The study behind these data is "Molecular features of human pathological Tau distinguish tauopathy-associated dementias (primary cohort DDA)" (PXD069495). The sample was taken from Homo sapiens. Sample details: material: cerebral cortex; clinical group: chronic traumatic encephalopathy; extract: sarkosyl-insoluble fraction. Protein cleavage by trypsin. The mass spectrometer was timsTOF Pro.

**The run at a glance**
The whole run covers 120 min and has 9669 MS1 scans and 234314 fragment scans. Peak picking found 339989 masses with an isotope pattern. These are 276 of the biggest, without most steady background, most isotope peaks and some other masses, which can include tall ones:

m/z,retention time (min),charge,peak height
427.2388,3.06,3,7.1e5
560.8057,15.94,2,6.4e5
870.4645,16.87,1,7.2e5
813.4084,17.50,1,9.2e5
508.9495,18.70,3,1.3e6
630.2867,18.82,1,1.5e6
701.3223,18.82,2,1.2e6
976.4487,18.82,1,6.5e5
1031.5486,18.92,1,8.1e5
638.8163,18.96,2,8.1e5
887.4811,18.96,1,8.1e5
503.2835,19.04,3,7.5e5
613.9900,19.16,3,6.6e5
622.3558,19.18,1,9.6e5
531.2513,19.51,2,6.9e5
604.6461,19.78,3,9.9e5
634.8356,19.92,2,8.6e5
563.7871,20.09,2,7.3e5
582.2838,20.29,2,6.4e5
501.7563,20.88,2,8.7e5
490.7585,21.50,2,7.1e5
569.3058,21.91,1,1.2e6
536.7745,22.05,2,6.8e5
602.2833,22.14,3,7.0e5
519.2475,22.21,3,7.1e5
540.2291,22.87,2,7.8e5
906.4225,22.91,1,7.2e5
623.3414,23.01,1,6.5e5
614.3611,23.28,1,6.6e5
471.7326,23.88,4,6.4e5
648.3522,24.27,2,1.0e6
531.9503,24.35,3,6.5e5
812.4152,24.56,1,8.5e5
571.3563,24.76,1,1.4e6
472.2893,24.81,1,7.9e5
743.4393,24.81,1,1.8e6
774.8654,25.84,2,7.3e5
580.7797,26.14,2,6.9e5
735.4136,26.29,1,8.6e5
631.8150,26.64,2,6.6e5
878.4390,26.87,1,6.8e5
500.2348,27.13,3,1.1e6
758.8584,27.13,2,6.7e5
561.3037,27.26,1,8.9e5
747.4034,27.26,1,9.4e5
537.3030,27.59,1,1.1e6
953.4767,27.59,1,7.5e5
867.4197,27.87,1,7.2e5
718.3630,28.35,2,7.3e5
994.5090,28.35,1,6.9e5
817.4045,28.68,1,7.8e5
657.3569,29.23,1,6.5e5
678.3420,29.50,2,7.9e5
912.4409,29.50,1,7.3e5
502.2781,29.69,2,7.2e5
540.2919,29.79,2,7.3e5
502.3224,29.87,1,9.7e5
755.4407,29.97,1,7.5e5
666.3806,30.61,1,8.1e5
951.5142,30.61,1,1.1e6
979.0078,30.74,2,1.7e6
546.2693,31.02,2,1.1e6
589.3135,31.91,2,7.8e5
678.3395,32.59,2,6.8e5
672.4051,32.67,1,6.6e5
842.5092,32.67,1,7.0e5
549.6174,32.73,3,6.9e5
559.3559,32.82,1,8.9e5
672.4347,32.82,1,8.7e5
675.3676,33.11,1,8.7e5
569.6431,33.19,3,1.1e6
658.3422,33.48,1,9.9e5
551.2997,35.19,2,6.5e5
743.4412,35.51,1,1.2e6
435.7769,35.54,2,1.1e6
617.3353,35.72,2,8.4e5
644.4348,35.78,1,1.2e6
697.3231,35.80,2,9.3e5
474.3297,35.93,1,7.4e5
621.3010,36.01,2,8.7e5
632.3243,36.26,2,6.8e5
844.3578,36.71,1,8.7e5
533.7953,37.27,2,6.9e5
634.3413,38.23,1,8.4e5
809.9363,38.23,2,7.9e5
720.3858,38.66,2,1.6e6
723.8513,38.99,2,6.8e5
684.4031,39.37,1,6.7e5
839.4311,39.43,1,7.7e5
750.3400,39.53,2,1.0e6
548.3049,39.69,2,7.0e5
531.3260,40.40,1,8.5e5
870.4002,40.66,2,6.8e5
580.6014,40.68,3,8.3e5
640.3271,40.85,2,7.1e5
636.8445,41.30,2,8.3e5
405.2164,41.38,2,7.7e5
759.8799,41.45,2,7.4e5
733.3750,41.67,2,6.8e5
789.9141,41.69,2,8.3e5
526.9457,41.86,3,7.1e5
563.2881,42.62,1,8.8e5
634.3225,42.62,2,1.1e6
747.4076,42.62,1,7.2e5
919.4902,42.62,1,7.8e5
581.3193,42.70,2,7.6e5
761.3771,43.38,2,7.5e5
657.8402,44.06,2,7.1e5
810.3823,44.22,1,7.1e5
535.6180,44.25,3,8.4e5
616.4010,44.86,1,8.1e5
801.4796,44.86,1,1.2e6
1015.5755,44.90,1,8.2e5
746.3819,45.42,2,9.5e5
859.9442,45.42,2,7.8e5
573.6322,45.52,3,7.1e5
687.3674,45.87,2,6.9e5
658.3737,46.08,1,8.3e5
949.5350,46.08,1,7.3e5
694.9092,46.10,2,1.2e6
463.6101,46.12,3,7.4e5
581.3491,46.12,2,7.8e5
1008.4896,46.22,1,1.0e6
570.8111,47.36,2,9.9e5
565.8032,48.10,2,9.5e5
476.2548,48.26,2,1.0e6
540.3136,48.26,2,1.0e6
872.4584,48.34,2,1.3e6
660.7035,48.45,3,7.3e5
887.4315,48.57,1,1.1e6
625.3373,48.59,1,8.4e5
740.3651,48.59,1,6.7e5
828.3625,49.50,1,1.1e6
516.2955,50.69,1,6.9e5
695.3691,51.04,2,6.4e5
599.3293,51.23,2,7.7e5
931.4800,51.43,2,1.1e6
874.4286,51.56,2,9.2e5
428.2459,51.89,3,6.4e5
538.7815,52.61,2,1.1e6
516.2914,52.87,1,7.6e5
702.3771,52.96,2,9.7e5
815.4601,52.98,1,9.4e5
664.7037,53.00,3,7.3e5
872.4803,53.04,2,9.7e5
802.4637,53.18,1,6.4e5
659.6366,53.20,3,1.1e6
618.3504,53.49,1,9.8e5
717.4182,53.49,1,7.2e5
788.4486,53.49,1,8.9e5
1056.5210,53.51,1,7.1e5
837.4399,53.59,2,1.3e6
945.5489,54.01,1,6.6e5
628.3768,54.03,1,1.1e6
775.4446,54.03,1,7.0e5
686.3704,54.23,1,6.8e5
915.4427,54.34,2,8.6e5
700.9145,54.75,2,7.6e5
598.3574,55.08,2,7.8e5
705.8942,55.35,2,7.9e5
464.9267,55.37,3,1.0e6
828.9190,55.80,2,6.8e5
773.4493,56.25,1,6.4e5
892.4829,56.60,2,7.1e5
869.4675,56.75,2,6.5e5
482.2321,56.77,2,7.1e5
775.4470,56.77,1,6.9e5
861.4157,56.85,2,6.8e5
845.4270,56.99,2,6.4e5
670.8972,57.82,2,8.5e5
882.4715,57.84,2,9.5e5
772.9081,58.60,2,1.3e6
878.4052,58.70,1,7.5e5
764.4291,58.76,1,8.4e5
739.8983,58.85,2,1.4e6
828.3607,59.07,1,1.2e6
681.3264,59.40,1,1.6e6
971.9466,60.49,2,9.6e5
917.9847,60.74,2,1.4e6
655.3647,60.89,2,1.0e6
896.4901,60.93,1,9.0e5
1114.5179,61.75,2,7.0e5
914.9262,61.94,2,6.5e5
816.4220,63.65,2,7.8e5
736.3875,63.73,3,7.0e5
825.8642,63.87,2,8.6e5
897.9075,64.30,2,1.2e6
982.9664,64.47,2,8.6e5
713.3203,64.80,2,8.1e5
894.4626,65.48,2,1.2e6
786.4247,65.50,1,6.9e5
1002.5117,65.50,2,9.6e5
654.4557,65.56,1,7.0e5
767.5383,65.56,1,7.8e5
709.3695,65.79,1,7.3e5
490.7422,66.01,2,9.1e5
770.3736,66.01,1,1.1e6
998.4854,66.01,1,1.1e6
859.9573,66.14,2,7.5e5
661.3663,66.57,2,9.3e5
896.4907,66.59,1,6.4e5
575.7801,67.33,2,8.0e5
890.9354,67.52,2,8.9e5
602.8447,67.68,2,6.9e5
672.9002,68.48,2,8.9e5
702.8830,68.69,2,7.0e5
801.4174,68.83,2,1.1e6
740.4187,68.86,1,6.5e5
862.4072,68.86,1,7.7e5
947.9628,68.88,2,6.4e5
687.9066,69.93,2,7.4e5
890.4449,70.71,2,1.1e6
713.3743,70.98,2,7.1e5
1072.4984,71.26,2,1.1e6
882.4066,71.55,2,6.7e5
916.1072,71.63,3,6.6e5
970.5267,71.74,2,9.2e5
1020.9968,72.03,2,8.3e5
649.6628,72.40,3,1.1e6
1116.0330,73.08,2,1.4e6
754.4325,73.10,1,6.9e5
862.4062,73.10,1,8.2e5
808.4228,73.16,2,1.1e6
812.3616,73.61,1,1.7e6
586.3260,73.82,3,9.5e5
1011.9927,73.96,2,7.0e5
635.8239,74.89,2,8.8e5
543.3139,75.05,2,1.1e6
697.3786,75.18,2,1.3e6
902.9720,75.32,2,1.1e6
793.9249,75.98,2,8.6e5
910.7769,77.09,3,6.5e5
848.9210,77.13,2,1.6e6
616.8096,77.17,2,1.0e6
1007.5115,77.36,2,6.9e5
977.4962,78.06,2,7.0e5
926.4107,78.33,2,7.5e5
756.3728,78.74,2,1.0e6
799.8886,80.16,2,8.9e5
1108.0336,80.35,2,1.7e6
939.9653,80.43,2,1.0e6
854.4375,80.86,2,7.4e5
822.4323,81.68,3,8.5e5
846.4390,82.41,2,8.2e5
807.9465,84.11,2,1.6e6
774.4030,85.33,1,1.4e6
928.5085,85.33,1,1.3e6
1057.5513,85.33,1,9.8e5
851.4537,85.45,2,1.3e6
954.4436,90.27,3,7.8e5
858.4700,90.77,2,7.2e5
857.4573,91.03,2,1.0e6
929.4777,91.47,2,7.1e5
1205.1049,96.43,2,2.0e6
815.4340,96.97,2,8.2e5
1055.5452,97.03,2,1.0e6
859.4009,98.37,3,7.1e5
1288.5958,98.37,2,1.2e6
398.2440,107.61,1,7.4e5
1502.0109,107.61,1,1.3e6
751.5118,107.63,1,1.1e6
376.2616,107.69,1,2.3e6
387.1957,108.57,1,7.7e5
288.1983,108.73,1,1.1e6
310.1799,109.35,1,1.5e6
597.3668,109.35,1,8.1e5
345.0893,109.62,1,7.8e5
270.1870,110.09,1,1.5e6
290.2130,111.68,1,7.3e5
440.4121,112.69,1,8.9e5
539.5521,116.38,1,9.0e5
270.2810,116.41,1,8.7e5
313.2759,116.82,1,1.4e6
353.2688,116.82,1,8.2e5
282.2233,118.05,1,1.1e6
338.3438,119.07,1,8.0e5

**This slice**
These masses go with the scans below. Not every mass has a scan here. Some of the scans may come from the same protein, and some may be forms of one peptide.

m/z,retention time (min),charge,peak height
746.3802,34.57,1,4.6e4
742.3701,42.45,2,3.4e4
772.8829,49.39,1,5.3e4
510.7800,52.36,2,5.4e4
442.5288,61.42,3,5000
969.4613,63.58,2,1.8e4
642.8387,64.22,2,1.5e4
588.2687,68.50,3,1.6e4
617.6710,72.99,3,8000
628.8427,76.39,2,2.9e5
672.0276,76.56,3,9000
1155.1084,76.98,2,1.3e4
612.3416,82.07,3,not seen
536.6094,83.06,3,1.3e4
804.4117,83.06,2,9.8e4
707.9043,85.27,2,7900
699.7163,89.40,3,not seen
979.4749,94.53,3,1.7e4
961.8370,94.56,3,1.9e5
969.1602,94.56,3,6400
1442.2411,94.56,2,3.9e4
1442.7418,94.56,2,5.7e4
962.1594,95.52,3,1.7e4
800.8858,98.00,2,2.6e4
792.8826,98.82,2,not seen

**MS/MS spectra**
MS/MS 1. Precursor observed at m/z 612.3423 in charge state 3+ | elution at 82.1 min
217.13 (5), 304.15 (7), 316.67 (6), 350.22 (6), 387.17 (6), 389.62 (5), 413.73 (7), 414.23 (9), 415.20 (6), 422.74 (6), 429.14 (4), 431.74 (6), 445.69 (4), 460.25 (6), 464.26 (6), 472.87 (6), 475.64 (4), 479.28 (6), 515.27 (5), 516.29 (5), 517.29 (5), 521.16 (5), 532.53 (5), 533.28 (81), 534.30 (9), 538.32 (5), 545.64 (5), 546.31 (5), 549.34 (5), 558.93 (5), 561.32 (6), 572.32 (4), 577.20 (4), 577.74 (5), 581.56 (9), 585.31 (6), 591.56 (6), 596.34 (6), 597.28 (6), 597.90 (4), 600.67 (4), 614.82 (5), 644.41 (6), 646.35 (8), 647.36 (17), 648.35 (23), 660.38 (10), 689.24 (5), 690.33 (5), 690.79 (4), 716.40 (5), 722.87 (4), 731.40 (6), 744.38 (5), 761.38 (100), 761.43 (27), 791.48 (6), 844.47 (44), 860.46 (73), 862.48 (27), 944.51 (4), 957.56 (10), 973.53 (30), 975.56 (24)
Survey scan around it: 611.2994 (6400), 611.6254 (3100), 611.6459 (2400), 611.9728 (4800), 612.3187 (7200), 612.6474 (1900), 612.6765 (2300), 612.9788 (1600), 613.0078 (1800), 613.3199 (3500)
Interpretation: SPHVLNLTLVDLPGMTK (confident)
From: Dynamin-1 (DNM1, Q05193)
Interpreted peaks: int. PGMT 387.17; b8-H2O²⁺ 422.74; b8²⁺ 431.74; int. HVLN 464.26; b9-H2O²⁺ 479.28; y5-H2O 515.27; b5-H2O 516.29; y5 533.28; b5 534.30; y6 646.35; b6 648.35; y7 761.38; b7 761.43; b8-H2O 844.47; y8 860.46; b8 862.48; b9-H2O 957.56; y9 973.53; b9 975.56

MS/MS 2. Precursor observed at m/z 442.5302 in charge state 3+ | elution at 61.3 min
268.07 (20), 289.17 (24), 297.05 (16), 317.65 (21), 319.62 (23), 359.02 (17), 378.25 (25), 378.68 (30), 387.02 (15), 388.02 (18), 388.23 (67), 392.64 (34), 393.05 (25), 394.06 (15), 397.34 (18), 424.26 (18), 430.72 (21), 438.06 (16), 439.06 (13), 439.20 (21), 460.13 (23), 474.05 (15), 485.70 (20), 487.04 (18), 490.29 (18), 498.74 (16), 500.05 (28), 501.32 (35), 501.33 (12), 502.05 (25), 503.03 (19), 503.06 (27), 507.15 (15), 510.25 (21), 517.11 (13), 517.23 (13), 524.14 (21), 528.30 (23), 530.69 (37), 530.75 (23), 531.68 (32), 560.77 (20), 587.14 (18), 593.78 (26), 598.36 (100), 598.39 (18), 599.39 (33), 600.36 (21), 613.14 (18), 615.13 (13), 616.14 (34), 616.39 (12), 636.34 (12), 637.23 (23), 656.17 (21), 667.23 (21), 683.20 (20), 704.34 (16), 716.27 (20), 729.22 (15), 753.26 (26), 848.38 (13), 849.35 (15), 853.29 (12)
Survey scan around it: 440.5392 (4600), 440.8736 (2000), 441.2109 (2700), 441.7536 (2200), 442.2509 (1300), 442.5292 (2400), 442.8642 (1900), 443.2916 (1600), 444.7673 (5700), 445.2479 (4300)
Interpretation: GM(ox)EDLIPLVNR and an iron(III) ion in place of three protons (+52.911 Da), position not fixed by the fragments (fairly confident)
From: Dynamin-1 (DNM1, Q05193)
Interpreted peaks: a3 359.02; b3 387.02; y3 388.23; a4 474.05; y4 501.32; b4 502.05; a5 587.14; y5 598.36; b5 615.13

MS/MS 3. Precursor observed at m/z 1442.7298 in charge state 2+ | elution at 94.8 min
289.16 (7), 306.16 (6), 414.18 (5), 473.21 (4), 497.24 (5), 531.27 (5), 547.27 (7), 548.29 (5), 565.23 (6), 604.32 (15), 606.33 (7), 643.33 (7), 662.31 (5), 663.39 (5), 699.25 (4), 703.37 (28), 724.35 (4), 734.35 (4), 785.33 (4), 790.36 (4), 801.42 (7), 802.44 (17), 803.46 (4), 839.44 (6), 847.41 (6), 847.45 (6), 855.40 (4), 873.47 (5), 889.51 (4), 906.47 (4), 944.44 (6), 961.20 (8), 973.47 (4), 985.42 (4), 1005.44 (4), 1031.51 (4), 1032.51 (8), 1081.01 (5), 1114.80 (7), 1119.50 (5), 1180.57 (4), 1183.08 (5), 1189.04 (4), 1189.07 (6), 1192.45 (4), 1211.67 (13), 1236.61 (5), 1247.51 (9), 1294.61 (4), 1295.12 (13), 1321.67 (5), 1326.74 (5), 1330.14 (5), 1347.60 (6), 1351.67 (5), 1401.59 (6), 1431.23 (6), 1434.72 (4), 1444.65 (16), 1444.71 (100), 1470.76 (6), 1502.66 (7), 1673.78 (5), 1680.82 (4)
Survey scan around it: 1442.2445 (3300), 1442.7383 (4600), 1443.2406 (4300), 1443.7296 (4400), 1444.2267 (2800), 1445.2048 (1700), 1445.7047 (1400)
Interpretation: LQDAFSAIGQN(deam)ADLDLPQIAVVGGQSAGK (tentative); LQDAFSAIGQNADLDLPQIAVVGGQSAGK via the M+1 peak (doubtful); LQDAFSAIGQ(deam)NADLDLPQIAVVGGQSAGK (doubtful); LQ(deam)DAFSAIGQNADLDLPQIAVVGGQSAGK (doubtful)
From: Dynamin-1 (DNM1, Q05193), if the peptide is right
Interpreted peaks, assuming the first: y6 547.27; b6 662.31; y8 703.37; y9 802.44; y10 873.47; b10 1031.51; y13 1211.67; b16 1673.78

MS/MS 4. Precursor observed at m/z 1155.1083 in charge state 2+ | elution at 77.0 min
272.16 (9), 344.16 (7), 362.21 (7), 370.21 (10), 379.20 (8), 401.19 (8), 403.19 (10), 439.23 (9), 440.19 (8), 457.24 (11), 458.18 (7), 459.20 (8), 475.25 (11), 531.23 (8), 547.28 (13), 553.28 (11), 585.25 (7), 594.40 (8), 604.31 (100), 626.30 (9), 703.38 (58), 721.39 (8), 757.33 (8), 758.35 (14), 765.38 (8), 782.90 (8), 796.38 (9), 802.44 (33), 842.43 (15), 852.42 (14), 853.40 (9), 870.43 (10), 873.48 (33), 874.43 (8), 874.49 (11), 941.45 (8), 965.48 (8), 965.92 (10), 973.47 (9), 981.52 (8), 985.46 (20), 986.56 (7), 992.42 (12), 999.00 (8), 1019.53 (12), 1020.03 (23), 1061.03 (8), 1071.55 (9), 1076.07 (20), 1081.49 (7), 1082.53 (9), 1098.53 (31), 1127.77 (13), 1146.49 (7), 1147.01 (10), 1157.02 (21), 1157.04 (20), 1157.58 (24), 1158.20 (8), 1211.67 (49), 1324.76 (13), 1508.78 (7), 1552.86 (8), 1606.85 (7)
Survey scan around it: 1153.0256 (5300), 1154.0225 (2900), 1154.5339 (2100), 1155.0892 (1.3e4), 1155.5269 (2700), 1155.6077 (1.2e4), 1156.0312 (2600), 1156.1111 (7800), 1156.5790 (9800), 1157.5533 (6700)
Interpretation: SAIGQNADLDLPQIAVVGGQSAGK (confident)
From: Dynamin-1 (DNM1, Q05193)
Interpreted peaks: b3 272.16; int. GQSA 344.16; y4 362.21; int. AIGQ 370.21; b5-H2O 439.23; b5 457.24; y6 547.28; b6-H2O 553.28; y7 604.31; y8 703.38; y9 802.44; a9 842.43; b9-H2O 852.42; b9-NH3 853.40; b9 870.43; y10 873.48; b10 985.46; y11 986.56; y21²⁺ 1019.53; y21²⁺+i 1020.03; y22²⁺ 1076.07; b11 1098.53; y13 1211.67; y14 1324.76; y16 1552.86; b16 1606.85

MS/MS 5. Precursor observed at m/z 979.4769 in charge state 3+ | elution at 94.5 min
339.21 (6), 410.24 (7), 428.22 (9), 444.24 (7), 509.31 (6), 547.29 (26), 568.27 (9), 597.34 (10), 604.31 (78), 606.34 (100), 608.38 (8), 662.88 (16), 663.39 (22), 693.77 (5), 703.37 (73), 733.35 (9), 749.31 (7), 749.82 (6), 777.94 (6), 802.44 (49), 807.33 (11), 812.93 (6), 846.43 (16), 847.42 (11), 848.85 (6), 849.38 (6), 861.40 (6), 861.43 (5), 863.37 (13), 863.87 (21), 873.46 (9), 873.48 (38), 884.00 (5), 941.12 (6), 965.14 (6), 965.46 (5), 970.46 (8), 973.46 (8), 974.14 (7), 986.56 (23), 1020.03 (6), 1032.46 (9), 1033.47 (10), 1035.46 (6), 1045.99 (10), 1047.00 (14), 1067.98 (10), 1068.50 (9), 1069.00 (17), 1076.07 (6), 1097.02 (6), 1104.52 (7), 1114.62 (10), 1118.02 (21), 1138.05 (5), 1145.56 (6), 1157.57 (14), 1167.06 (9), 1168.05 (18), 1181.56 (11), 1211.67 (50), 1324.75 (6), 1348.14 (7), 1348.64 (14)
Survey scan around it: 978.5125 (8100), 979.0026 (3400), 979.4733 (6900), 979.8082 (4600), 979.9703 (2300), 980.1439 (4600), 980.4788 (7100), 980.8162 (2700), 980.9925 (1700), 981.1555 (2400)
Relative to scan 4, this peptide measures about 627.21 Da heavier. Shared peaks include scan 4's y6, y7, y8, y9, y10, y11, y13 and y14.
Interpretation: LQDAFSAIGQNADLDLPQIAVVGGQSAGK with an iron(III) ion in place of three protons (+52.911 Da); the site is not settled (fairly confident)
From: Dynamin-1 (DNM1, Q05193)
Interpreted peaks: int. PQIA 410.24; b4 428.22; int. PQIAV 509.31; y6 547.29; y13-H2O²⁺ 597.34; y7 604.31; y13²⁺ 606.34; y14²⁺ 662.88; y14²⁺+i 663.39; y8 703.37; b7 733.35; y9 802.44; b8 846.43; y10 873.48; precursor-H2O³⁺ 973.46; y11 986.56; y21²⁺ 1045.99; y12 1114.62; y23²⁺ 1138.05; b11 1145.56; y24²⁺ 1181.56; y13 1211.67; y14 1324.75; y27²⁺ 1348.14; y27²⁺+i 1348.64

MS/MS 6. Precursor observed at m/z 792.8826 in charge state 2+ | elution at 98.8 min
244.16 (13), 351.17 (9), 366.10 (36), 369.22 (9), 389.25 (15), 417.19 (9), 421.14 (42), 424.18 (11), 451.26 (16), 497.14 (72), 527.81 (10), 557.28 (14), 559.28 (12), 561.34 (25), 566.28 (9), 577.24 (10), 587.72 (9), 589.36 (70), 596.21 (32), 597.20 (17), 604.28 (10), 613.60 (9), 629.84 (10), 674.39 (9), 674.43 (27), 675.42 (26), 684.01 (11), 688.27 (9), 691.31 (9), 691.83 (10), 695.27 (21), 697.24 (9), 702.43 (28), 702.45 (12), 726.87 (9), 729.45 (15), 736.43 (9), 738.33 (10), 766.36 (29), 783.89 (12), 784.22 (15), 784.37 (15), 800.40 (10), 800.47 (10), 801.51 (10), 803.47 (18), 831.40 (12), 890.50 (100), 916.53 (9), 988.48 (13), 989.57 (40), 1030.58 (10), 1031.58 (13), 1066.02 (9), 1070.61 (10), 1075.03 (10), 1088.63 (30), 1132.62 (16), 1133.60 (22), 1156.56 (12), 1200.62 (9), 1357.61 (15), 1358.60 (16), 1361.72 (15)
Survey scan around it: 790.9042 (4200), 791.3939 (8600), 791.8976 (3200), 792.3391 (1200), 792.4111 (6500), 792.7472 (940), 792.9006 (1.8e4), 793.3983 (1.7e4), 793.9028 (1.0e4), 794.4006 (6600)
Interpretation: C(triox)VDMVVSELTATIR (fairly confident)
From: a variant or close relative of Dynamin-1 (DNM1, Q05193)
Interpreted peaks: b3 366.10; y3 389.25; b4 497.14; y5 561.34; b5 596.21; y6 674.43; b6 695.27; precursor-H2O²⁺ 783.89; precursor-NH3²⁺ 784.37; y7 803.47; y8 890.50; y9 989.57; y10-H2O 1070.61; y10 1088.63

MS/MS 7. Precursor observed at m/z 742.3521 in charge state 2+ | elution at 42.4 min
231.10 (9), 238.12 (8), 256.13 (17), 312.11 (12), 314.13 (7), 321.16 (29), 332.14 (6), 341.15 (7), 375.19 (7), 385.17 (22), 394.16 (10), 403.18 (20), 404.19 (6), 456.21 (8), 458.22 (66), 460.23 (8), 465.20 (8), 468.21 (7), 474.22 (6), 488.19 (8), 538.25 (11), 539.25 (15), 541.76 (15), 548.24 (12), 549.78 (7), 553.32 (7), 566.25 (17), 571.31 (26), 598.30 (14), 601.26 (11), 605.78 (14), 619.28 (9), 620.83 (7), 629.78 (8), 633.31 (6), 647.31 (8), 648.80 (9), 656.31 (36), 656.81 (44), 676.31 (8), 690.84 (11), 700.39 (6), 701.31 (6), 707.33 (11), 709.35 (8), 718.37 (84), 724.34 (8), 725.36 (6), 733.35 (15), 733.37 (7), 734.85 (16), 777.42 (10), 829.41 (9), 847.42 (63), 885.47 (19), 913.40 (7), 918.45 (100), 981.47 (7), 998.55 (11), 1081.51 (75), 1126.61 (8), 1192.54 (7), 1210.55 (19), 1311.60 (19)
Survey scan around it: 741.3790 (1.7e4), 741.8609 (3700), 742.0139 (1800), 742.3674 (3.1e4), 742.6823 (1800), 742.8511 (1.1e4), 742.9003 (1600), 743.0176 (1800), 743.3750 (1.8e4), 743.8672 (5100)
Interpretation: ATTEYAEFLHC(pam)K (confident)
From: Dynamin-1 (DNM1, Q05193)
Interpreted peaks: int. TE 231.10; b3-H2O 256.13; int. HC(pam) 312.11; y2 321.16; int. TTE 332.14; b4-H2O 385.17; int. TEY 394.16; b4 403.18; y3 458.22; int. TEYA 465.20; a5 538.25; b5-H2O 548.24; b5 566.25; y4 571.31; y9²⁺ 605.78; b6-H2O 619.28; y10-H2O²⁺ 647.31; y10²⁺ 656.31; y10²⁺+i 656.81; y5 718.37; precursor-H2O²⁺ 733.35; y6-H2O 829.41; y6 847.42; b8 913.40; y7 918.45; y8 1081.51; y9-H2O 1192.54; y9 1210.55; y10 1311.60

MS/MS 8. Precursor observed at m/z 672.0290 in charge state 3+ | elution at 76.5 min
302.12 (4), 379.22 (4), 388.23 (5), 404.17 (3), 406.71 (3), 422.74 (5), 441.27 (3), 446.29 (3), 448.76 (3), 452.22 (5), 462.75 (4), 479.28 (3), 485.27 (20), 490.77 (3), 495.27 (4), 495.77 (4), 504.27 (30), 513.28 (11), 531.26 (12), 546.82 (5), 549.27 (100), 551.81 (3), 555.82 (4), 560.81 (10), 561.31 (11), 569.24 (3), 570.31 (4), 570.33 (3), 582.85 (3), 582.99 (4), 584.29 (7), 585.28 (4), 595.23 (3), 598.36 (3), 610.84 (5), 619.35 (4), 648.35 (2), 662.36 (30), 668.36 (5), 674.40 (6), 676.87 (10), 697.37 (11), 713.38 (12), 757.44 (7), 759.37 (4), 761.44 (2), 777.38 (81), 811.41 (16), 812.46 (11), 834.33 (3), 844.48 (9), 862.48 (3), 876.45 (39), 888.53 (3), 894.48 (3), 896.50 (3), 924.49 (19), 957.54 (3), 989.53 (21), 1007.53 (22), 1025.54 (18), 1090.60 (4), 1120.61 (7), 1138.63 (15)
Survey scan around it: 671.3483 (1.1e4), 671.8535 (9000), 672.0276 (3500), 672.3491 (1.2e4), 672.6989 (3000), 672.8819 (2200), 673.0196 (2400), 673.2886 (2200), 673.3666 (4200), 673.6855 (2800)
Interpretation: YSPHVLNLTLVDLPGM(ox)TK (tentative); YSPHVLNLTLVDLP(ox)GMTK (doubtful)
From: Dynamin-1 (DNM1, Q05193)
Interpreted peaks, assuming the first: int. PGM(ox) 302.12; int. LVDL 441.27; b8²⁺ 462.75; y5-CH4SO 485.27; y9²⁺ 495.27; y9²⁺+i 495.77; b9-H2O²⁺ 504.27; b9²⁺ 513.28; y5-H2O 531.26; y5 549.27; b10-H2O²⁺ 560.81; int. PHVLN 561.31; b5 584.29; y6-CH4SO 598.36; b11-NH3²⁺ 610.84; b11²⁺ 619.35; y6 662.36; b12-NH3²⁺ 668.36; int. PHVLNL 674.40; b12²⁺ 676.87; b6 697.37; y7-CH4SO 713.38; y7-H2O 759.37; y7 777.38; b7 811.41; y8-CH4SO 812.46; y8 876.45; a8 896.50; b8 924.49; y9 989.53; b9-H2O 1007.53; b9 1025.54; b10-H2O 1120.61; b10 1138.63

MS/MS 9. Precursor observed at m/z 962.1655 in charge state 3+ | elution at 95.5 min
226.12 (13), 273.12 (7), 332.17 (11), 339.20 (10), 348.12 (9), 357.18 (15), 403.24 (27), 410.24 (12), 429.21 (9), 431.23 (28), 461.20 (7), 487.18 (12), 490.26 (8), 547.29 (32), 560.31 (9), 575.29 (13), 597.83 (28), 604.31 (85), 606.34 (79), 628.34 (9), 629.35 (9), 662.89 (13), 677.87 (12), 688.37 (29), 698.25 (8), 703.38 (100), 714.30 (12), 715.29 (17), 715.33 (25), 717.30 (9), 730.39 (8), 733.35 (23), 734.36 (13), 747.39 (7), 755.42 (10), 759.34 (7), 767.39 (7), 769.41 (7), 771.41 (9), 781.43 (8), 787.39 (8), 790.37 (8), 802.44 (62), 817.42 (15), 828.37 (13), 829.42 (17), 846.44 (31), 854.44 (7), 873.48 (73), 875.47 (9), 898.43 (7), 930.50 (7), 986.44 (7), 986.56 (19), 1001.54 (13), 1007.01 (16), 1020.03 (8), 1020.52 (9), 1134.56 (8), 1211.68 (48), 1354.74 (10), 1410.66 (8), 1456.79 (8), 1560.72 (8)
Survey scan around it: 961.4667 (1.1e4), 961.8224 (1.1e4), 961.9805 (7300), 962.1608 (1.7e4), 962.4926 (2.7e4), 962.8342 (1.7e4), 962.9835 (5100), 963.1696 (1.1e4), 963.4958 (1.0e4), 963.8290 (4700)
Relative to scan 5, this peptide measures about 51.93 Da lighter. Shared peaks include that scan's y7, y8, y9, y10, y11, y13, y13²⁺ and y14²⁺. Shifted by that mass, divided by the ion's charge: scan 5's y21²⁺ to 1020.03.
Interpretation: LQDAFSAIGQN(deam)ADLDLPQIAVVGGQSAGK (leaning); LQDAFSAIGQ(deam)NADLDLPQIAVVGGQSAGK (doubtful)
From: Dynamin-1 (DNM1, Q05193), if the peptide is right
Interpreted peaks, assuming the first: int. PQ 226.12; int. GQS 273.12; int. LPQ 339.20; b3 357.18; y5 490.26; y6 547.29; b5 575.29; y13-NH3²⁺ 597.83; y7 604.31; y13²⁺ 606.34; y14²⁺ 662.89; y8 703.38; b7-H2O 715.33; b7 733.35; y9 802.44; b8-NH3 829.42; b8 846.44; y10 873.48; y11 986.56; y21²⁺ 1020.03; y13 1211.68; b15 1560.72

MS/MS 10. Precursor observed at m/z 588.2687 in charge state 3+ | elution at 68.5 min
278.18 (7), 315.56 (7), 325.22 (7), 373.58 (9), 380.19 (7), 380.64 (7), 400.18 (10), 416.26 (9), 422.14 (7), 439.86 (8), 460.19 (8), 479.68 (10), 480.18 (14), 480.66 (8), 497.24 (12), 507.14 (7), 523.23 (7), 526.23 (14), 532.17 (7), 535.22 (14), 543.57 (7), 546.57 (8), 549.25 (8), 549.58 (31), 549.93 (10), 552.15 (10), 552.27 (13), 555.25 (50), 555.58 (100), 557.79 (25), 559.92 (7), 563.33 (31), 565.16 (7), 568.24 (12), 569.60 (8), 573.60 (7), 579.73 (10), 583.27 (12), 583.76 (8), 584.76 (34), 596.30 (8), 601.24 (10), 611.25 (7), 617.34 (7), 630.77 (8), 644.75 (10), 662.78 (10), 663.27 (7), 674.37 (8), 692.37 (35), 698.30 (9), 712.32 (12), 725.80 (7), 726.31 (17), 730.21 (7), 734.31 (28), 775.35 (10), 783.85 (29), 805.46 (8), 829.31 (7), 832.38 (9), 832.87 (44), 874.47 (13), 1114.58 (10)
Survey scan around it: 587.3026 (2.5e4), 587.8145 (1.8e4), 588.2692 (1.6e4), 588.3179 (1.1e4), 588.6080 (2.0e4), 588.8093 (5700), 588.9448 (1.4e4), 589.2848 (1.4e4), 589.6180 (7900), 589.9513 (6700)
Interpretation: VPVGDQPPDIEFQIR, carrying an iron(III) ion in place of three protons (+52.911 Da) at an undetermined site (fairly confident)
From: Dynamin-1 (DNM1, Q05193)
Interpreted peaks: y3 416.26; y14³⁺ 555.25; y9²⁺ 557.79; y4 563.33; y5-H2O 674.37; y5 692.37; y12-NH3²⁺ 725.80; y12²⁺ 734.31; y13²⁺ 783.85; y6 805.46; y14²⁺ 832.38; y9 1114.58

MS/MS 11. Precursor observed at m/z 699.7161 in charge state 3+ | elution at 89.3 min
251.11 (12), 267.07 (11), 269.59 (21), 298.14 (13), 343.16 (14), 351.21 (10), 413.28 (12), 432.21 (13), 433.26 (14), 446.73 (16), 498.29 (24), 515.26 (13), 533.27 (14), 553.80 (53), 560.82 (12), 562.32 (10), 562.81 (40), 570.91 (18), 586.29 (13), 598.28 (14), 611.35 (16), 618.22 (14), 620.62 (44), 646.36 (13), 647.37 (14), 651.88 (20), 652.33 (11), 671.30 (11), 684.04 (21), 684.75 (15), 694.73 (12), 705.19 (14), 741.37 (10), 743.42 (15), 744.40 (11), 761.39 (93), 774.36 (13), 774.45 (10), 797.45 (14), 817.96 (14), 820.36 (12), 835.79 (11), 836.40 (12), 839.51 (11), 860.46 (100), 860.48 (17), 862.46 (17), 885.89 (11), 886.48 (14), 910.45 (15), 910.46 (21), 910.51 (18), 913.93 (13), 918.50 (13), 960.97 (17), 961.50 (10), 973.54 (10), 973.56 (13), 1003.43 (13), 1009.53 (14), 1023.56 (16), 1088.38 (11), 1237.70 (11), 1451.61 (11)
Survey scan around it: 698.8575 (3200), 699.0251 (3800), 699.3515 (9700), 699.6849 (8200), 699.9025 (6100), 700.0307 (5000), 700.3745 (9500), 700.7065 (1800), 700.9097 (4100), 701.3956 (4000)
Compared with scan 1, this peptide measures about 262.12 Da heavier. Shared peaks include scan 1's y5, y6, y7, y8 and y9. Moved by the same mass, divided by the ion's charge: that scan's b6 to 910.46 (b8 here), b7 to 1023.56 (b9 here), b8²⁺ to 562.81 (b10²⁺ here), b9 to 1237.70 (b11 here).
Interpretation: VYSPHVLNLTLVDLPGMTK (fairly confident)
From: Dynamin-1 (DNM1, Q05193)
Interpreted peaks: b8-H2O²⁺ 446.73; y5-H2O 515.26; y5 533.27; b10-H2O²⁺ 553.80; b10²⁺ 562.81; y6 646.36; y7 761.39; y8 860.46; b8 910.46; y9 973.54; b9 1023.56; b11 1237.70

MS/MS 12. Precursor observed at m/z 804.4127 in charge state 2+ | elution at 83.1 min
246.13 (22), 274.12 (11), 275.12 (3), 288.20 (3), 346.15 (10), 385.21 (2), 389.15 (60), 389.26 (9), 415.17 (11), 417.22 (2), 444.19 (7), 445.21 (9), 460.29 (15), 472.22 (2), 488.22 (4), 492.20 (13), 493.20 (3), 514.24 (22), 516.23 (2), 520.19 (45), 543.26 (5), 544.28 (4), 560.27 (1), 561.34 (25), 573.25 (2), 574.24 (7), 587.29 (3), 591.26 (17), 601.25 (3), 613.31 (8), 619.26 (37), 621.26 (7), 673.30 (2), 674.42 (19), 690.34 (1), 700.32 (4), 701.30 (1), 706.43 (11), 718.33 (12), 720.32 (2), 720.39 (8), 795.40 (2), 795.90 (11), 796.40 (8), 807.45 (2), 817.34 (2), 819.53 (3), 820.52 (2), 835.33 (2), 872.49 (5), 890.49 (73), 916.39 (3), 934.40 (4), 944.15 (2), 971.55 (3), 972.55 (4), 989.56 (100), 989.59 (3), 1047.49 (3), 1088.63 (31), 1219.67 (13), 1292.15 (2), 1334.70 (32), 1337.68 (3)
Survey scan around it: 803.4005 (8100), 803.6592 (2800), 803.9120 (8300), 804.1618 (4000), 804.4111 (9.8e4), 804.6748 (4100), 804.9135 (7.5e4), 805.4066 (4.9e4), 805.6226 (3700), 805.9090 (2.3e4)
Compared with scan 6, this peptide measures about 23.06 Da heavier. Shared peaks include scan 6's y3, y5, y6, y8, y9 and y10. Shifted by that mass: scan 6's b3 to 389.15, b4 to 520.19, b5 to 619.26, b6 to 718.33.
Interpretation: C(pam)VDMVVSELTATIR (confident)
From: a variant or close relative of Dynamin-1 (DNM1, Q05193)
Interpreted peaks: a2 246.13; b2 274.12; y2 288.20; int. VDM 346.15; b3 389.15; y3 389.26; int. MVVS 417.22; int. VDMV 445.21; y4 460.29; a4 492.20; b4 520.19; y5 561.34; a5 591.26; b5-H2O 601.25; b5 619.26; y6 674.42; a6 690.34; b6-H2O 700.32; b6 718.33; precursor-H2O²⁺ 795.40; precursor-NH3²⁺ 795.90; y8-H2O 872.49; y8 890.49; b8-H2O 916.39; b8 934.40; y9-H2O 971.55; y9-NH3 972.55; y9 989.56; b9 1047.49; y10 1088.63; y11 1219.67; y12 1334.70

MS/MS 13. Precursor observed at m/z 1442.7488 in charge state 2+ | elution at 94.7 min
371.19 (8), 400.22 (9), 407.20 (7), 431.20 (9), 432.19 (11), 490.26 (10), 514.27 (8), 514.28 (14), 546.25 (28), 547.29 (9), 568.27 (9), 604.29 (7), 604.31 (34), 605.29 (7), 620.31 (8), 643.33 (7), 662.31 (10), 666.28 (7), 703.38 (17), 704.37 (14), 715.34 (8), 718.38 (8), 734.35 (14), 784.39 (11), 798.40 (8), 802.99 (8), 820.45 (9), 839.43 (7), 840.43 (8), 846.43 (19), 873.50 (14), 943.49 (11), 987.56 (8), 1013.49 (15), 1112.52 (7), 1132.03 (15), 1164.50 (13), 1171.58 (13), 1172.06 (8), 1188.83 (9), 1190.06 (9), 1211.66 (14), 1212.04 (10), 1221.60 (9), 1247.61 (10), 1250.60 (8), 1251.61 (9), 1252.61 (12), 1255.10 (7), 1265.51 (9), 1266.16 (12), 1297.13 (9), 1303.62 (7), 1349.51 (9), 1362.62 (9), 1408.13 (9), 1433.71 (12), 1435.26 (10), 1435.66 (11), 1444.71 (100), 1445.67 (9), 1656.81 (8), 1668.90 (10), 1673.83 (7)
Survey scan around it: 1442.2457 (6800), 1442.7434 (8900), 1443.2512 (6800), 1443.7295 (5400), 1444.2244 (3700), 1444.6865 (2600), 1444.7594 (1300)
Interpretation: LQDAFSAIGQNADLDLPQIAVVGGQSAGK via the M+1 peak (leaning); LQDAFSAIGQN(deam)ADLDLPQIAVVGGQSAGK (doubtful)
From: Dynamin-1 (DNM1, Q05193), if the peptide is right
Interpreted peaks, assuming the first: y5 490.26; y6 547.29; y7 604.31; b6 662.31; y8 703.38; b7-H2O 715.34; b8 846.43; y10 873.50; b10-H2O 1013.49; y13 1211.66; precursor-NH3²⁺ 1433.71; b14 1444.71

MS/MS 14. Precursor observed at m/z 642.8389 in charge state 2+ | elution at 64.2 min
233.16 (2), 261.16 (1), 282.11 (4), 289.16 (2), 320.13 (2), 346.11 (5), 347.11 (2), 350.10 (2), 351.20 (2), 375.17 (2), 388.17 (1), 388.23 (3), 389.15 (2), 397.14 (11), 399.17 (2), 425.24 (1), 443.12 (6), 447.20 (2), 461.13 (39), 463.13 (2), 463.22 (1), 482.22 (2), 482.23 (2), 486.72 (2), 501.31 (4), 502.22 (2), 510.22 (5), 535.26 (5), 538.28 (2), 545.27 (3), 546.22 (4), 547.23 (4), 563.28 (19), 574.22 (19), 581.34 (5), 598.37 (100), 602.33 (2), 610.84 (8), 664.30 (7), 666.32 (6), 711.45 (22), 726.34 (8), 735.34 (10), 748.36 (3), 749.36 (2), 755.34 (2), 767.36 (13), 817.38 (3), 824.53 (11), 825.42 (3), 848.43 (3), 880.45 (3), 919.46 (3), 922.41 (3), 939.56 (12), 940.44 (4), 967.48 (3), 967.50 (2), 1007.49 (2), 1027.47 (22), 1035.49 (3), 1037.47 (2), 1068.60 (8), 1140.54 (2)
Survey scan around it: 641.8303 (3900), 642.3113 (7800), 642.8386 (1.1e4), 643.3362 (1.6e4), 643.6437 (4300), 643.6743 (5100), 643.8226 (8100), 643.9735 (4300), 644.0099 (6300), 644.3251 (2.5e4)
Against scan 2, this peptide measures about 40.91 Da lighter. The peaks in common include scan 2's y3, y4 and y5. Shifted by that mass: scan 2's b3 to 346.11, b5 to 574.22.
Interpretation: (fo)-GMEDLIPLVNR (fairly confident)
From: Dynamin-1 (DNM1, Q05193)
Interpreted peaks: y2 289.16; b3 346.11; y3 388.23; b4-H2O 443.12; b4 461.13; y4 501.31; a5 546.22; b5 574.22; y5-NH3 581.34; y5 598.37; y6 711.45; y7 824.53; y8 939.56; y9 1068.60

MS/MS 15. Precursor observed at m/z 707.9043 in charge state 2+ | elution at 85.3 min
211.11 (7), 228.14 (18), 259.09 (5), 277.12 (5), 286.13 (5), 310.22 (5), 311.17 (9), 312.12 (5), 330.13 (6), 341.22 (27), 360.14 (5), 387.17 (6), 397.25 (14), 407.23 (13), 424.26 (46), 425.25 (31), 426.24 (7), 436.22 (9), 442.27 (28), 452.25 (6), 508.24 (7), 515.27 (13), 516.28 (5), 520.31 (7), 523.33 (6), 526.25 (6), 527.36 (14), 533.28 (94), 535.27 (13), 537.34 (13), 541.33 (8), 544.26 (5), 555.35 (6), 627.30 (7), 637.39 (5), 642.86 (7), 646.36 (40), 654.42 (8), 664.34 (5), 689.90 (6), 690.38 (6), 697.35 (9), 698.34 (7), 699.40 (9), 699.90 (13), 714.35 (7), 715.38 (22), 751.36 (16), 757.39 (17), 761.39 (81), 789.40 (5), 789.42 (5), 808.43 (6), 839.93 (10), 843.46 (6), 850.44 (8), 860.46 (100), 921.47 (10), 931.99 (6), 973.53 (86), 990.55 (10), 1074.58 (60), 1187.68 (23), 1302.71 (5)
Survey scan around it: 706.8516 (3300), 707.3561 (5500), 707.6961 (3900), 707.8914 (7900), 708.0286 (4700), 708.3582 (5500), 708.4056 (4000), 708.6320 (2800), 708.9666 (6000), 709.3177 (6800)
Relative to scan 1, the neutral mass is about 420.21 Da lighter. The peaks in common include scan 1's y5, y6, y7, y8 and y9. Moved by the same mass: scan 1's b6 to 228.14 (b2 here), b7 to 341.22 (b3 here), b8 to 442.27 (b4 here), b9 to 555.35 (b5 here).
Interpretation: LNLTLVDLPGMTK (confident)
From: Dynamin-1 (DNM1, Q05193)
Interpreted peaks: b2-NH3 211.11; b2 228.14; b3 341.22; int. PGMT 387.17; b4-H2O 424.26; y4 436.22; b4 442.27; y5-H2O 515.27; a5 527.36; y5 533.28; b5-H2O 537.34; b5 555.35; b6-NH3 637.39; y6 646.36; b6 654.42; precursor-NH3²⁺ 699.40; precursor-NH3²⁺+i 699.90; y7 761.39; y8 860.46; y9 973.53; y10 1074.58; y11 1187.68

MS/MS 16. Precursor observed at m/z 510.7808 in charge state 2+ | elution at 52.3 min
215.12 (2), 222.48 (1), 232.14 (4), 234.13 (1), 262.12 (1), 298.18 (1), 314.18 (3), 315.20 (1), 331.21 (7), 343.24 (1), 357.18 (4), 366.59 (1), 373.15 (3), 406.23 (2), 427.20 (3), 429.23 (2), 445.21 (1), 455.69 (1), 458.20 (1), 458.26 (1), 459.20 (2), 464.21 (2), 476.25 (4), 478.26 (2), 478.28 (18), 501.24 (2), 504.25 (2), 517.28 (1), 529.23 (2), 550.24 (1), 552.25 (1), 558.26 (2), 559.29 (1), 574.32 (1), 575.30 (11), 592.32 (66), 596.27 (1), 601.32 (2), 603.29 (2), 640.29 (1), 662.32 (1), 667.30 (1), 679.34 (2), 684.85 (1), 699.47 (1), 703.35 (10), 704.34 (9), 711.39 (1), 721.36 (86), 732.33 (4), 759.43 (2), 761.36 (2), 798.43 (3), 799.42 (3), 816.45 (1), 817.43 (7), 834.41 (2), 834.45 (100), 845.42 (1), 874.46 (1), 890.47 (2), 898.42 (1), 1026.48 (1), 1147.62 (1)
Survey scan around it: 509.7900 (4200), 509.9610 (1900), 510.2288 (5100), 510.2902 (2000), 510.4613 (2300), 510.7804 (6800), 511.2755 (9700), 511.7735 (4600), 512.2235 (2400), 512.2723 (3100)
Interpretation: SVLENFVGR (confident)
From: Dynamin-1 (DNM1, Q05193) (or a close relative)
Interpreted peaks: y2-NH3 215.12; y2 232.14; int. NF-CO 234.13; int. NF 262.12; y3-NH3 314.18; y3 331.21; int. LEN 357.18; b4 429.23; y8-H2O²⁺ 458.26; y4 478.28; y5-NH3 575.30; y5 592.32; y6-H2O 703.35; y6-NH3 704.34; y6 721.36; y7-H2O 816.45; y7-NH3 817.43; y7 834.45

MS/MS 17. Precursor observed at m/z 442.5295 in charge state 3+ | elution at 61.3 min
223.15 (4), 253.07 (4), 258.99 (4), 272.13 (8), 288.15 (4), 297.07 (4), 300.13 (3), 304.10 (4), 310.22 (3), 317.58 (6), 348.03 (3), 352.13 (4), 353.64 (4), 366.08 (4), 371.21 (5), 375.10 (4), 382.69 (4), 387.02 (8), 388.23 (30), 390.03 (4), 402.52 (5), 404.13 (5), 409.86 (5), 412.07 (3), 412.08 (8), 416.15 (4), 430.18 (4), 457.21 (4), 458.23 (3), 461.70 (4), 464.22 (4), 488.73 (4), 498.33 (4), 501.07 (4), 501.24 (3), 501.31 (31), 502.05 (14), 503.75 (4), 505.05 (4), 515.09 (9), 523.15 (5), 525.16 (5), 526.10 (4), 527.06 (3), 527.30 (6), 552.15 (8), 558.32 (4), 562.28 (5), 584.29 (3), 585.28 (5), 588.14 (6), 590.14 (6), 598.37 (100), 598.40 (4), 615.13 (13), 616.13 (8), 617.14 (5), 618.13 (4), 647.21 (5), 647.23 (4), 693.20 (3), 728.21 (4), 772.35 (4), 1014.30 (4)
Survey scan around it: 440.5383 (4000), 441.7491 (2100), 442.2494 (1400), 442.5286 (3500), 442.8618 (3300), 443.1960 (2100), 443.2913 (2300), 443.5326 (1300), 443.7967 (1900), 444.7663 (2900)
Same precursor as scan 2 and at about the same time. The peaks in common include scan 2's b3, b4, b5, y3, y4 and y5.
Interpretation: GM(ox)EDLIPLVNR with an iron(III) ion in place of three protons (+52.911 Da); the site is not settled (fairly confident)
From: Dynamin-1 (DNM1, Q05193)
Interpreted peaks: y2-NH3 272.13; y3-NH3 371.21; b3 387.02; y3 388.23; y4 501.31; b4 502.05; y5 598.37; b5 615.13

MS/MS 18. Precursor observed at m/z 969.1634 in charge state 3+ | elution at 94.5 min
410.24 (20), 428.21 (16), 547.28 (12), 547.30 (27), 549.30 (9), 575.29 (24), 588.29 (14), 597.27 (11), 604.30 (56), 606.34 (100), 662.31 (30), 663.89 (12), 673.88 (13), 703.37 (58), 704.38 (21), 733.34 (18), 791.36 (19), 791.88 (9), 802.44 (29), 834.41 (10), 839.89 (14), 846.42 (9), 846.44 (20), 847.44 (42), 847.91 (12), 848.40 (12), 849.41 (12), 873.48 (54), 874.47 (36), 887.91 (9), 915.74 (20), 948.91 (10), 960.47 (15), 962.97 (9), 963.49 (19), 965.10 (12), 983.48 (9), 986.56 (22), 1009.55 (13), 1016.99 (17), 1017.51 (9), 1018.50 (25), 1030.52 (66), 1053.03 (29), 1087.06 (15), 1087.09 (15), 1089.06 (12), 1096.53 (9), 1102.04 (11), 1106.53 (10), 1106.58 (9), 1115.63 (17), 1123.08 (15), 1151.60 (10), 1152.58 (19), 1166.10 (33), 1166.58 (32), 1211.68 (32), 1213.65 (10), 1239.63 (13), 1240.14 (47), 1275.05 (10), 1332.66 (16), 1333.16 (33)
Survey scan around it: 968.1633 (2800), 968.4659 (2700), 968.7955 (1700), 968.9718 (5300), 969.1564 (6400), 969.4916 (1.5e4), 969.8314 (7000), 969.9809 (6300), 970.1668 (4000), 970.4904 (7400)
Interpretation: LQDAFSAIGQNADLDLPQIAVVGGQSAGK with a sodium ion in place of a proton (+21.982 Da) (unlocalised) (tentative)
From: Dynamin-1 (DNM1, Q05193), if the peptide is right
Interpreted peaks: int. PQIA 410.24; b4 428.21; y6 547.28; y12-NH3²⁺ 549.30; b5 575.29; y7 604.30; y13²⁺ 606.34; b6 662.31; y8 703.37; b7 733.34; y9 802.44; b8 846.44; y10 873.48; precursor-NH3³⁺ 963.49; y11 986.56; y21²⁺ 1030.52; y22²⁺ 1087.06; y24²⁺ 1166.10; y13 1211.68; y25²⁺ 1239.63; y27²⁺ 1332.66; y27²⁺+i 1333.16

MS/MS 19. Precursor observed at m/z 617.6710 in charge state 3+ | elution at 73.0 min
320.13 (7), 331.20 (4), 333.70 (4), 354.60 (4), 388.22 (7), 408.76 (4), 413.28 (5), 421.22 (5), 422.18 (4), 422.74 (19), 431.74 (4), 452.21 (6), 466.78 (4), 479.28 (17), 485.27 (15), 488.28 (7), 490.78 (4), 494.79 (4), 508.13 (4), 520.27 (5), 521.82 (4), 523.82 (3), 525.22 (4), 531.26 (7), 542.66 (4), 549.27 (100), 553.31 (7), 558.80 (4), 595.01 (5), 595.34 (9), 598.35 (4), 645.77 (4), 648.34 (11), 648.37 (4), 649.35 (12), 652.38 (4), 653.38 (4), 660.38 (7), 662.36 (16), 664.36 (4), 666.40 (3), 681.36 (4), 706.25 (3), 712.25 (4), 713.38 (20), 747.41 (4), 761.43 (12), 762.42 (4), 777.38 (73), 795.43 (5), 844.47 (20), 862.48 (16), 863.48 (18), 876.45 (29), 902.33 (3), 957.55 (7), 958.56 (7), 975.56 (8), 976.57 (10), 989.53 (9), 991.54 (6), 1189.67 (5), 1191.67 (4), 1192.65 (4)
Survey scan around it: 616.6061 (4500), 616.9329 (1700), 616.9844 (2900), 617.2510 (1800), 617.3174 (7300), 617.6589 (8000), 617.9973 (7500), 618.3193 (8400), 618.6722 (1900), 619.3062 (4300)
Compared with scan 1, the neutral mass is about 15.99 Da heavier. The peaks in common include that scan's b6, b7, b8, b8²⁺ and b9. Moved by the same mass: that scan's y5 to 549.27, y7 to 777.38, y8 to 876.45, y9 to 989.53.
Interpretation: SPHVLNLTLVDLPGM(ox)TK (leaning); SPHVLNLTLVDLP(ox)GMTK (doubtful)
From: Dynamin-1 (DNM1, Q05193)
Interpreted peaks, assuming the first: y3-CH4SO 331.20; b4 421.22; b8-H2O²⁺ 422.74; b8²⁺ 431.74; y4 452.21; b9-H2O²⁺ 479.28; y5-CH4SO 485.27; b9²⁺ 488.28; y5-H2O 531.26; y5 549.27; b11²⁺ 595.34; b6 648.34; y6 662.36; y7-CH4SO 713.38; b7 761.43; y7 777.38; b8-H2O 844.47; b8 862.48; y8 876.45; b9-H2O 957.55; b9 975.56; y9 989.53; b11 1189.67

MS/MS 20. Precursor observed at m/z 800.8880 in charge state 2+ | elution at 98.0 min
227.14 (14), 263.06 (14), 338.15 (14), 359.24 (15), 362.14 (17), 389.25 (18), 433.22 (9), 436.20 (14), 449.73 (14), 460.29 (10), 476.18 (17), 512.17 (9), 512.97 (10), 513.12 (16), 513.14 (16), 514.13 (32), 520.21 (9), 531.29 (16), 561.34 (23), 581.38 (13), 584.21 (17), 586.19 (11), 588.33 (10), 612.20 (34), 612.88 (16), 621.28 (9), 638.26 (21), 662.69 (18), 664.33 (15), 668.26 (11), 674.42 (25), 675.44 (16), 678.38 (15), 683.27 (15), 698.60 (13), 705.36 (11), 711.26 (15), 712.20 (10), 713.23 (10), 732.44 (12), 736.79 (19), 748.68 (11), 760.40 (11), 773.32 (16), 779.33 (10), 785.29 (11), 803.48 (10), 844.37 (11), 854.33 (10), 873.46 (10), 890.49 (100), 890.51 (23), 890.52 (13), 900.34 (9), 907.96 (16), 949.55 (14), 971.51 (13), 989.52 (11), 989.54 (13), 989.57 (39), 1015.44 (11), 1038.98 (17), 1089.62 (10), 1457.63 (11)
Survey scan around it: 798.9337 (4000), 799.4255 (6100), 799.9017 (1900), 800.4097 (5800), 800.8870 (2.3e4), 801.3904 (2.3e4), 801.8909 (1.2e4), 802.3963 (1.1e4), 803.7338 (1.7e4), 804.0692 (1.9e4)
Compared with scan 6, this peptide measures about 16.01 Da heavier. The peaks in common include that scan's y3, y5, y6, y8 and y9.
Interpretation: C(triox)VDM(ox)VVSELTATIR (fairly confident)
From: a variant or close relative of Dynamin-1 (DNM1, Q05193)
Interpreted peaks: int. VDM(ox) 362.14; y3 389.25; y4 460.29; b4 513.14; y5 561.34; a5 584.21; b5 612.20; y6 674.42; a6 683.27; b6 711.26; y8-NH3 873.46; y8 890.49; y9 989.57

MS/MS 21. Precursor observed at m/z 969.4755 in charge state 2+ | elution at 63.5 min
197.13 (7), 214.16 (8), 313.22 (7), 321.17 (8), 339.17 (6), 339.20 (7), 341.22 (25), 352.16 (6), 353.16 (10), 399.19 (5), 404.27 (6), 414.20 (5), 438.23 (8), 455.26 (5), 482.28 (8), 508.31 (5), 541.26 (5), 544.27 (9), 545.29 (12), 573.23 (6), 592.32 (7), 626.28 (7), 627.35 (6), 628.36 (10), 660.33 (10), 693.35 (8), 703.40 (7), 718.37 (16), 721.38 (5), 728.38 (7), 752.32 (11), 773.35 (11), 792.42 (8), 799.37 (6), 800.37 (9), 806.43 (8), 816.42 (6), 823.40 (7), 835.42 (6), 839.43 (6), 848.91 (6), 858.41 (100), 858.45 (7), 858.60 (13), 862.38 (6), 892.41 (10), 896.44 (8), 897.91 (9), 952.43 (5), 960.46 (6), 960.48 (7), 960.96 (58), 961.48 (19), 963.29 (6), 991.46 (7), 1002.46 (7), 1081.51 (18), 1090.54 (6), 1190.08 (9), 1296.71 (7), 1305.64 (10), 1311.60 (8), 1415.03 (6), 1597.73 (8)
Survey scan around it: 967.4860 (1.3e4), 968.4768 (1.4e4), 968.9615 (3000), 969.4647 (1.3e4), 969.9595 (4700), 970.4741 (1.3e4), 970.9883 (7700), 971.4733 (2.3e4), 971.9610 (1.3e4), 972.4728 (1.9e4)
Against scan 7, the neutral mass is about 454.25 Da heavier. Shared peaks include that scan's y5, y8 and y10.
Interpretation: QLVNATTEYAEFLHC(pam)K (leaning)
From: Dynamin-1 (DNM1, Q05193), if the peptide is right
Interpreted peaks: a3 313.22; b3 341.22; b4-NH3 438.23; b4 455.26; y8²⁺ 541.26; b6 627.35; y5 718.37; b7 728.38; y13²⁺ 799.37; b8-H2O 839.43; y14²⁺ 848.91; y15-H2O²⁺ 896.44; precursor-H2O²⁺ 960.48; precursor-NH3²⁺ 960.96; y8 1081.51; y10 1311.60; y13 1597.73

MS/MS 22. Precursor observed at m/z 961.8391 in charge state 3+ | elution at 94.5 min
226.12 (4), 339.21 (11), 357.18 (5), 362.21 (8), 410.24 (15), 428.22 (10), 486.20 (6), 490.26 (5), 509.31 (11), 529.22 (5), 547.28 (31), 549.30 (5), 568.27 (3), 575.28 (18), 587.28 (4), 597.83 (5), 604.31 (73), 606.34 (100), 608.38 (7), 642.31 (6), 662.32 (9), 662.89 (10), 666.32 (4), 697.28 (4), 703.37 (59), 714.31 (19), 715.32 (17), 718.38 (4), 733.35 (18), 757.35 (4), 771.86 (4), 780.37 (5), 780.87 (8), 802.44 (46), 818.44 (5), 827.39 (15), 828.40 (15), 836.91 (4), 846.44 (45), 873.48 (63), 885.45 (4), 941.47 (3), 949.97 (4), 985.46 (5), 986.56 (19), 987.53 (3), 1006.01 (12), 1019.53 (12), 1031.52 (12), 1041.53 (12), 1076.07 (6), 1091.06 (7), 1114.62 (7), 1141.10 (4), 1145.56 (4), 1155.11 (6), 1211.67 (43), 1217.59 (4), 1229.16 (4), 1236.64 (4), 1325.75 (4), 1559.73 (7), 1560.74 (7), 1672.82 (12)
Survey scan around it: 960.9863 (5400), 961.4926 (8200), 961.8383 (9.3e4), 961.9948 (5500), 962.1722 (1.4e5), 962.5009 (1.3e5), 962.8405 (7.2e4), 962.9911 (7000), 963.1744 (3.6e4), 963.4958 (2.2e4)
Compared with scan 5, this peptide measures about 52.91 Da lighter. Recurring here: that scan's y8, y9, y10, y11, y12, y13, y13²⁺ and y14²⁺. Shifted by that mass, divided by the ion's charge: that scan's y21²⁺ to 1019.53, y24²⁺ to 1155.11.
Interpretation: LQDAFSAIGQNADLDLPQIAVVGGQSAGK (confident)
From: Dynamin-1 (DNM1, Q05193)
Interpreted peaks: int. LPQ 339.21; b3 357.18; y4 362.21; int. PQIA 410.24; b4 428.22; y5 490.26; int. PQIAV 509.31; y6 547.28; y12-NH3²⁺ 549.30; b5 575.28; y7-NH3 587.28; y13-NH3²⁺ 597.83; y7 604.31; y13²⁺ 606.34; int. PQIAVV 608.38; b6 662.32; y14²⁺ 662.89; y8 703.37; b7 733.35; y9 802.44; a8 818.44; b8 846.44; y10 873.48; b9-H2O 885.45; y11 986.56; y21²⁺ 1019.53; b10 1031.52; y22²⁺ 1076.07; y12 1114.62; b11 1145.56; y24²⁺ 1155.11; y13 1211.67; b15 1559.73; b15+i 1560.74; b16 1672.82

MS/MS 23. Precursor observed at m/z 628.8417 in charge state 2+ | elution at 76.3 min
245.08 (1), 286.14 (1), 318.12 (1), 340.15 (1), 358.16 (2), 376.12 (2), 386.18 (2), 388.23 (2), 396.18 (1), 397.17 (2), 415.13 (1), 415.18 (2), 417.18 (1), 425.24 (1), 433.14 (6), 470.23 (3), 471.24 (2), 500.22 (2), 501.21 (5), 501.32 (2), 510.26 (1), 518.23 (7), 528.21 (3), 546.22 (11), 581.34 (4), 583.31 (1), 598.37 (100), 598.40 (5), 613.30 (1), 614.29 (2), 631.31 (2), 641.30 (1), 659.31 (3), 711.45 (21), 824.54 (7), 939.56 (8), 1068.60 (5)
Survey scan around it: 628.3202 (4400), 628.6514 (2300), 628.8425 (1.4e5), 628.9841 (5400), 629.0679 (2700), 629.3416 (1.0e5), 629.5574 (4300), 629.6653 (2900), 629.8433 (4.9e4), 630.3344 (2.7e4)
Against scan 14, the neutral mass is about 27.99 Da lighter. Shared peaks include that scan's y3, y4, y5, y6, y7, y8 and y9. Moved by the same mass: that scan's b3 to 318.12, b4 to 433.14, b5 to 546.22.
Interpretation: GMEDLIPLVNR (confident)
From: Dynamin-1 (DNM1, Q05193)
Interpreted peaks: int. ED 245.08; b3 318.12; int. EDL-H2O 340.15; int. EDL 358.16; int. MED 376.12; y3 388.23; b4-H2O 415.13; b4 433.14; y4 501.32; a5 518.23; b5-H2O 528.21; b5 546.22; y5-NH3 581.34; y5 598.37; a6 631.31; b6-H2O 641.30; b6 659.31; y6 711.45; y7 824.54; y8 939.56; y9 1068.60

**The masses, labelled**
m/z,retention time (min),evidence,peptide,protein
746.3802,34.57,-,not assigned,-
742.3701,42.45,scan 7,ATTEYAEFLHC(pam)K,DNM1
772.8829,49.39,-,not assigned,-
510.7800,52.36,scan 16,SVLENFVGR,DNM1 (or a close relative)
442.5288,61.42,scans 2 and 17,GM(ox)EDLIPLVNR with an iron(III) ion in place of three protons (+52.911 Da); the site is not settled,DNM1
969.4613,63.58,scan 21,QLVNATTEYAEFLHC(pam)K (uncertain),"DNM1, if the peptide is right"
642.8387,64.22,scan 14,(fo)-GMEDLIPLVNR,DNM1
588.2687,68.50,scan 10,"VPVGDQPPDIEFQIR, carrying an iron(III) ion in place of three protons (+52.911 Da) at an undetermined site",DNM1
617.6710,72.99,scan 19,SPHVLNLTLVDLPGM(ox)TK (site uncertain),DNM1
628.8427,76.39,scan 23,GMEDLIPLVNR,DNM1
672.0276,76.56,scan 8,YSPHVLNLTLVDLPGM(ox)TK (site uncertain),DNM1
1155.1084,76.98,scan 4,SAIGQNADLDLPQIAVVGGQSAGK,DNM1
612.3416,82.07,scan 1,SPHVLNLTLVDLPGMTK,DNM1
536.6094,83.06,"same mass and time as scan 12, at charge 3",C(pam)VDMVVSELTATIR,a variant or close relative of DNM1
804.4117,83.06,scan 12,C(pam)VDMVVSELTATIR,a variant or close relative of DNM1
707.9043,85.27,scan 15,LNLTLVDLPGMTK,DNM1
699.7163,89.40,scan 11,VYSPHVLNLTLVDLPGMTK,DNM1
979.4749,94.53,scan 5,LQDAFSAIGQNADLDLPQIAVVGGQSAGK with an iron(III) ion in place of three protons (+52.911 Da) (unlocalised),DNM1
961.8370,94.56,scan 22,LQDAFSAIGQNADLDLPQIAVVGGQSAGK,DNM1
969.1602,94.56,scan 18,"LQDAFSAIGQNADLDLPQIAVVGGQSAGK, carrying a sodium ion in place of a proton (+21.982 Da) at an undetermined site (only a guess)","DNM1, if the peptide is right"
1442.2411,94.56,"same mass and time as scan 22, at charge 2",LQDAFSAIGQNADLDLPQIAVVGGQSAGK,DNM1
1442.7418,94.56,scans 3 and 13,LQDAFSAIGQNADLDLPQIAVVGGQSAGK via the M+1 peak (uncertain),"DNM1, if the peptide is right"
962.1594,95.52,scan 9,LQDAFSAIGQN(deam)ADLDLPQIAVVGGQSAGK (uncertain),"DNM1, if the peptide is right"
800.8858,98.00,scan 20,C(triox)VDM(ox)VVSELTATIR,a variant or close relative of DNM1
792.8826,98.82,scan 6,C(triox)VDMVVSELTATIR,a variant or close relative of DNM1

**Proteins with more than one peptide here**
- Scans 1, 2, 4, 5, 6, 7, 8, 10, 11, 12, 14, 15, 16, 17, 19, 20, 22 and 23: 11 peptides of Dynamin-1 (DNM1, Q05193) or of its close relatives. Scans 3, 9, 13, 18 and 21 may belong here too.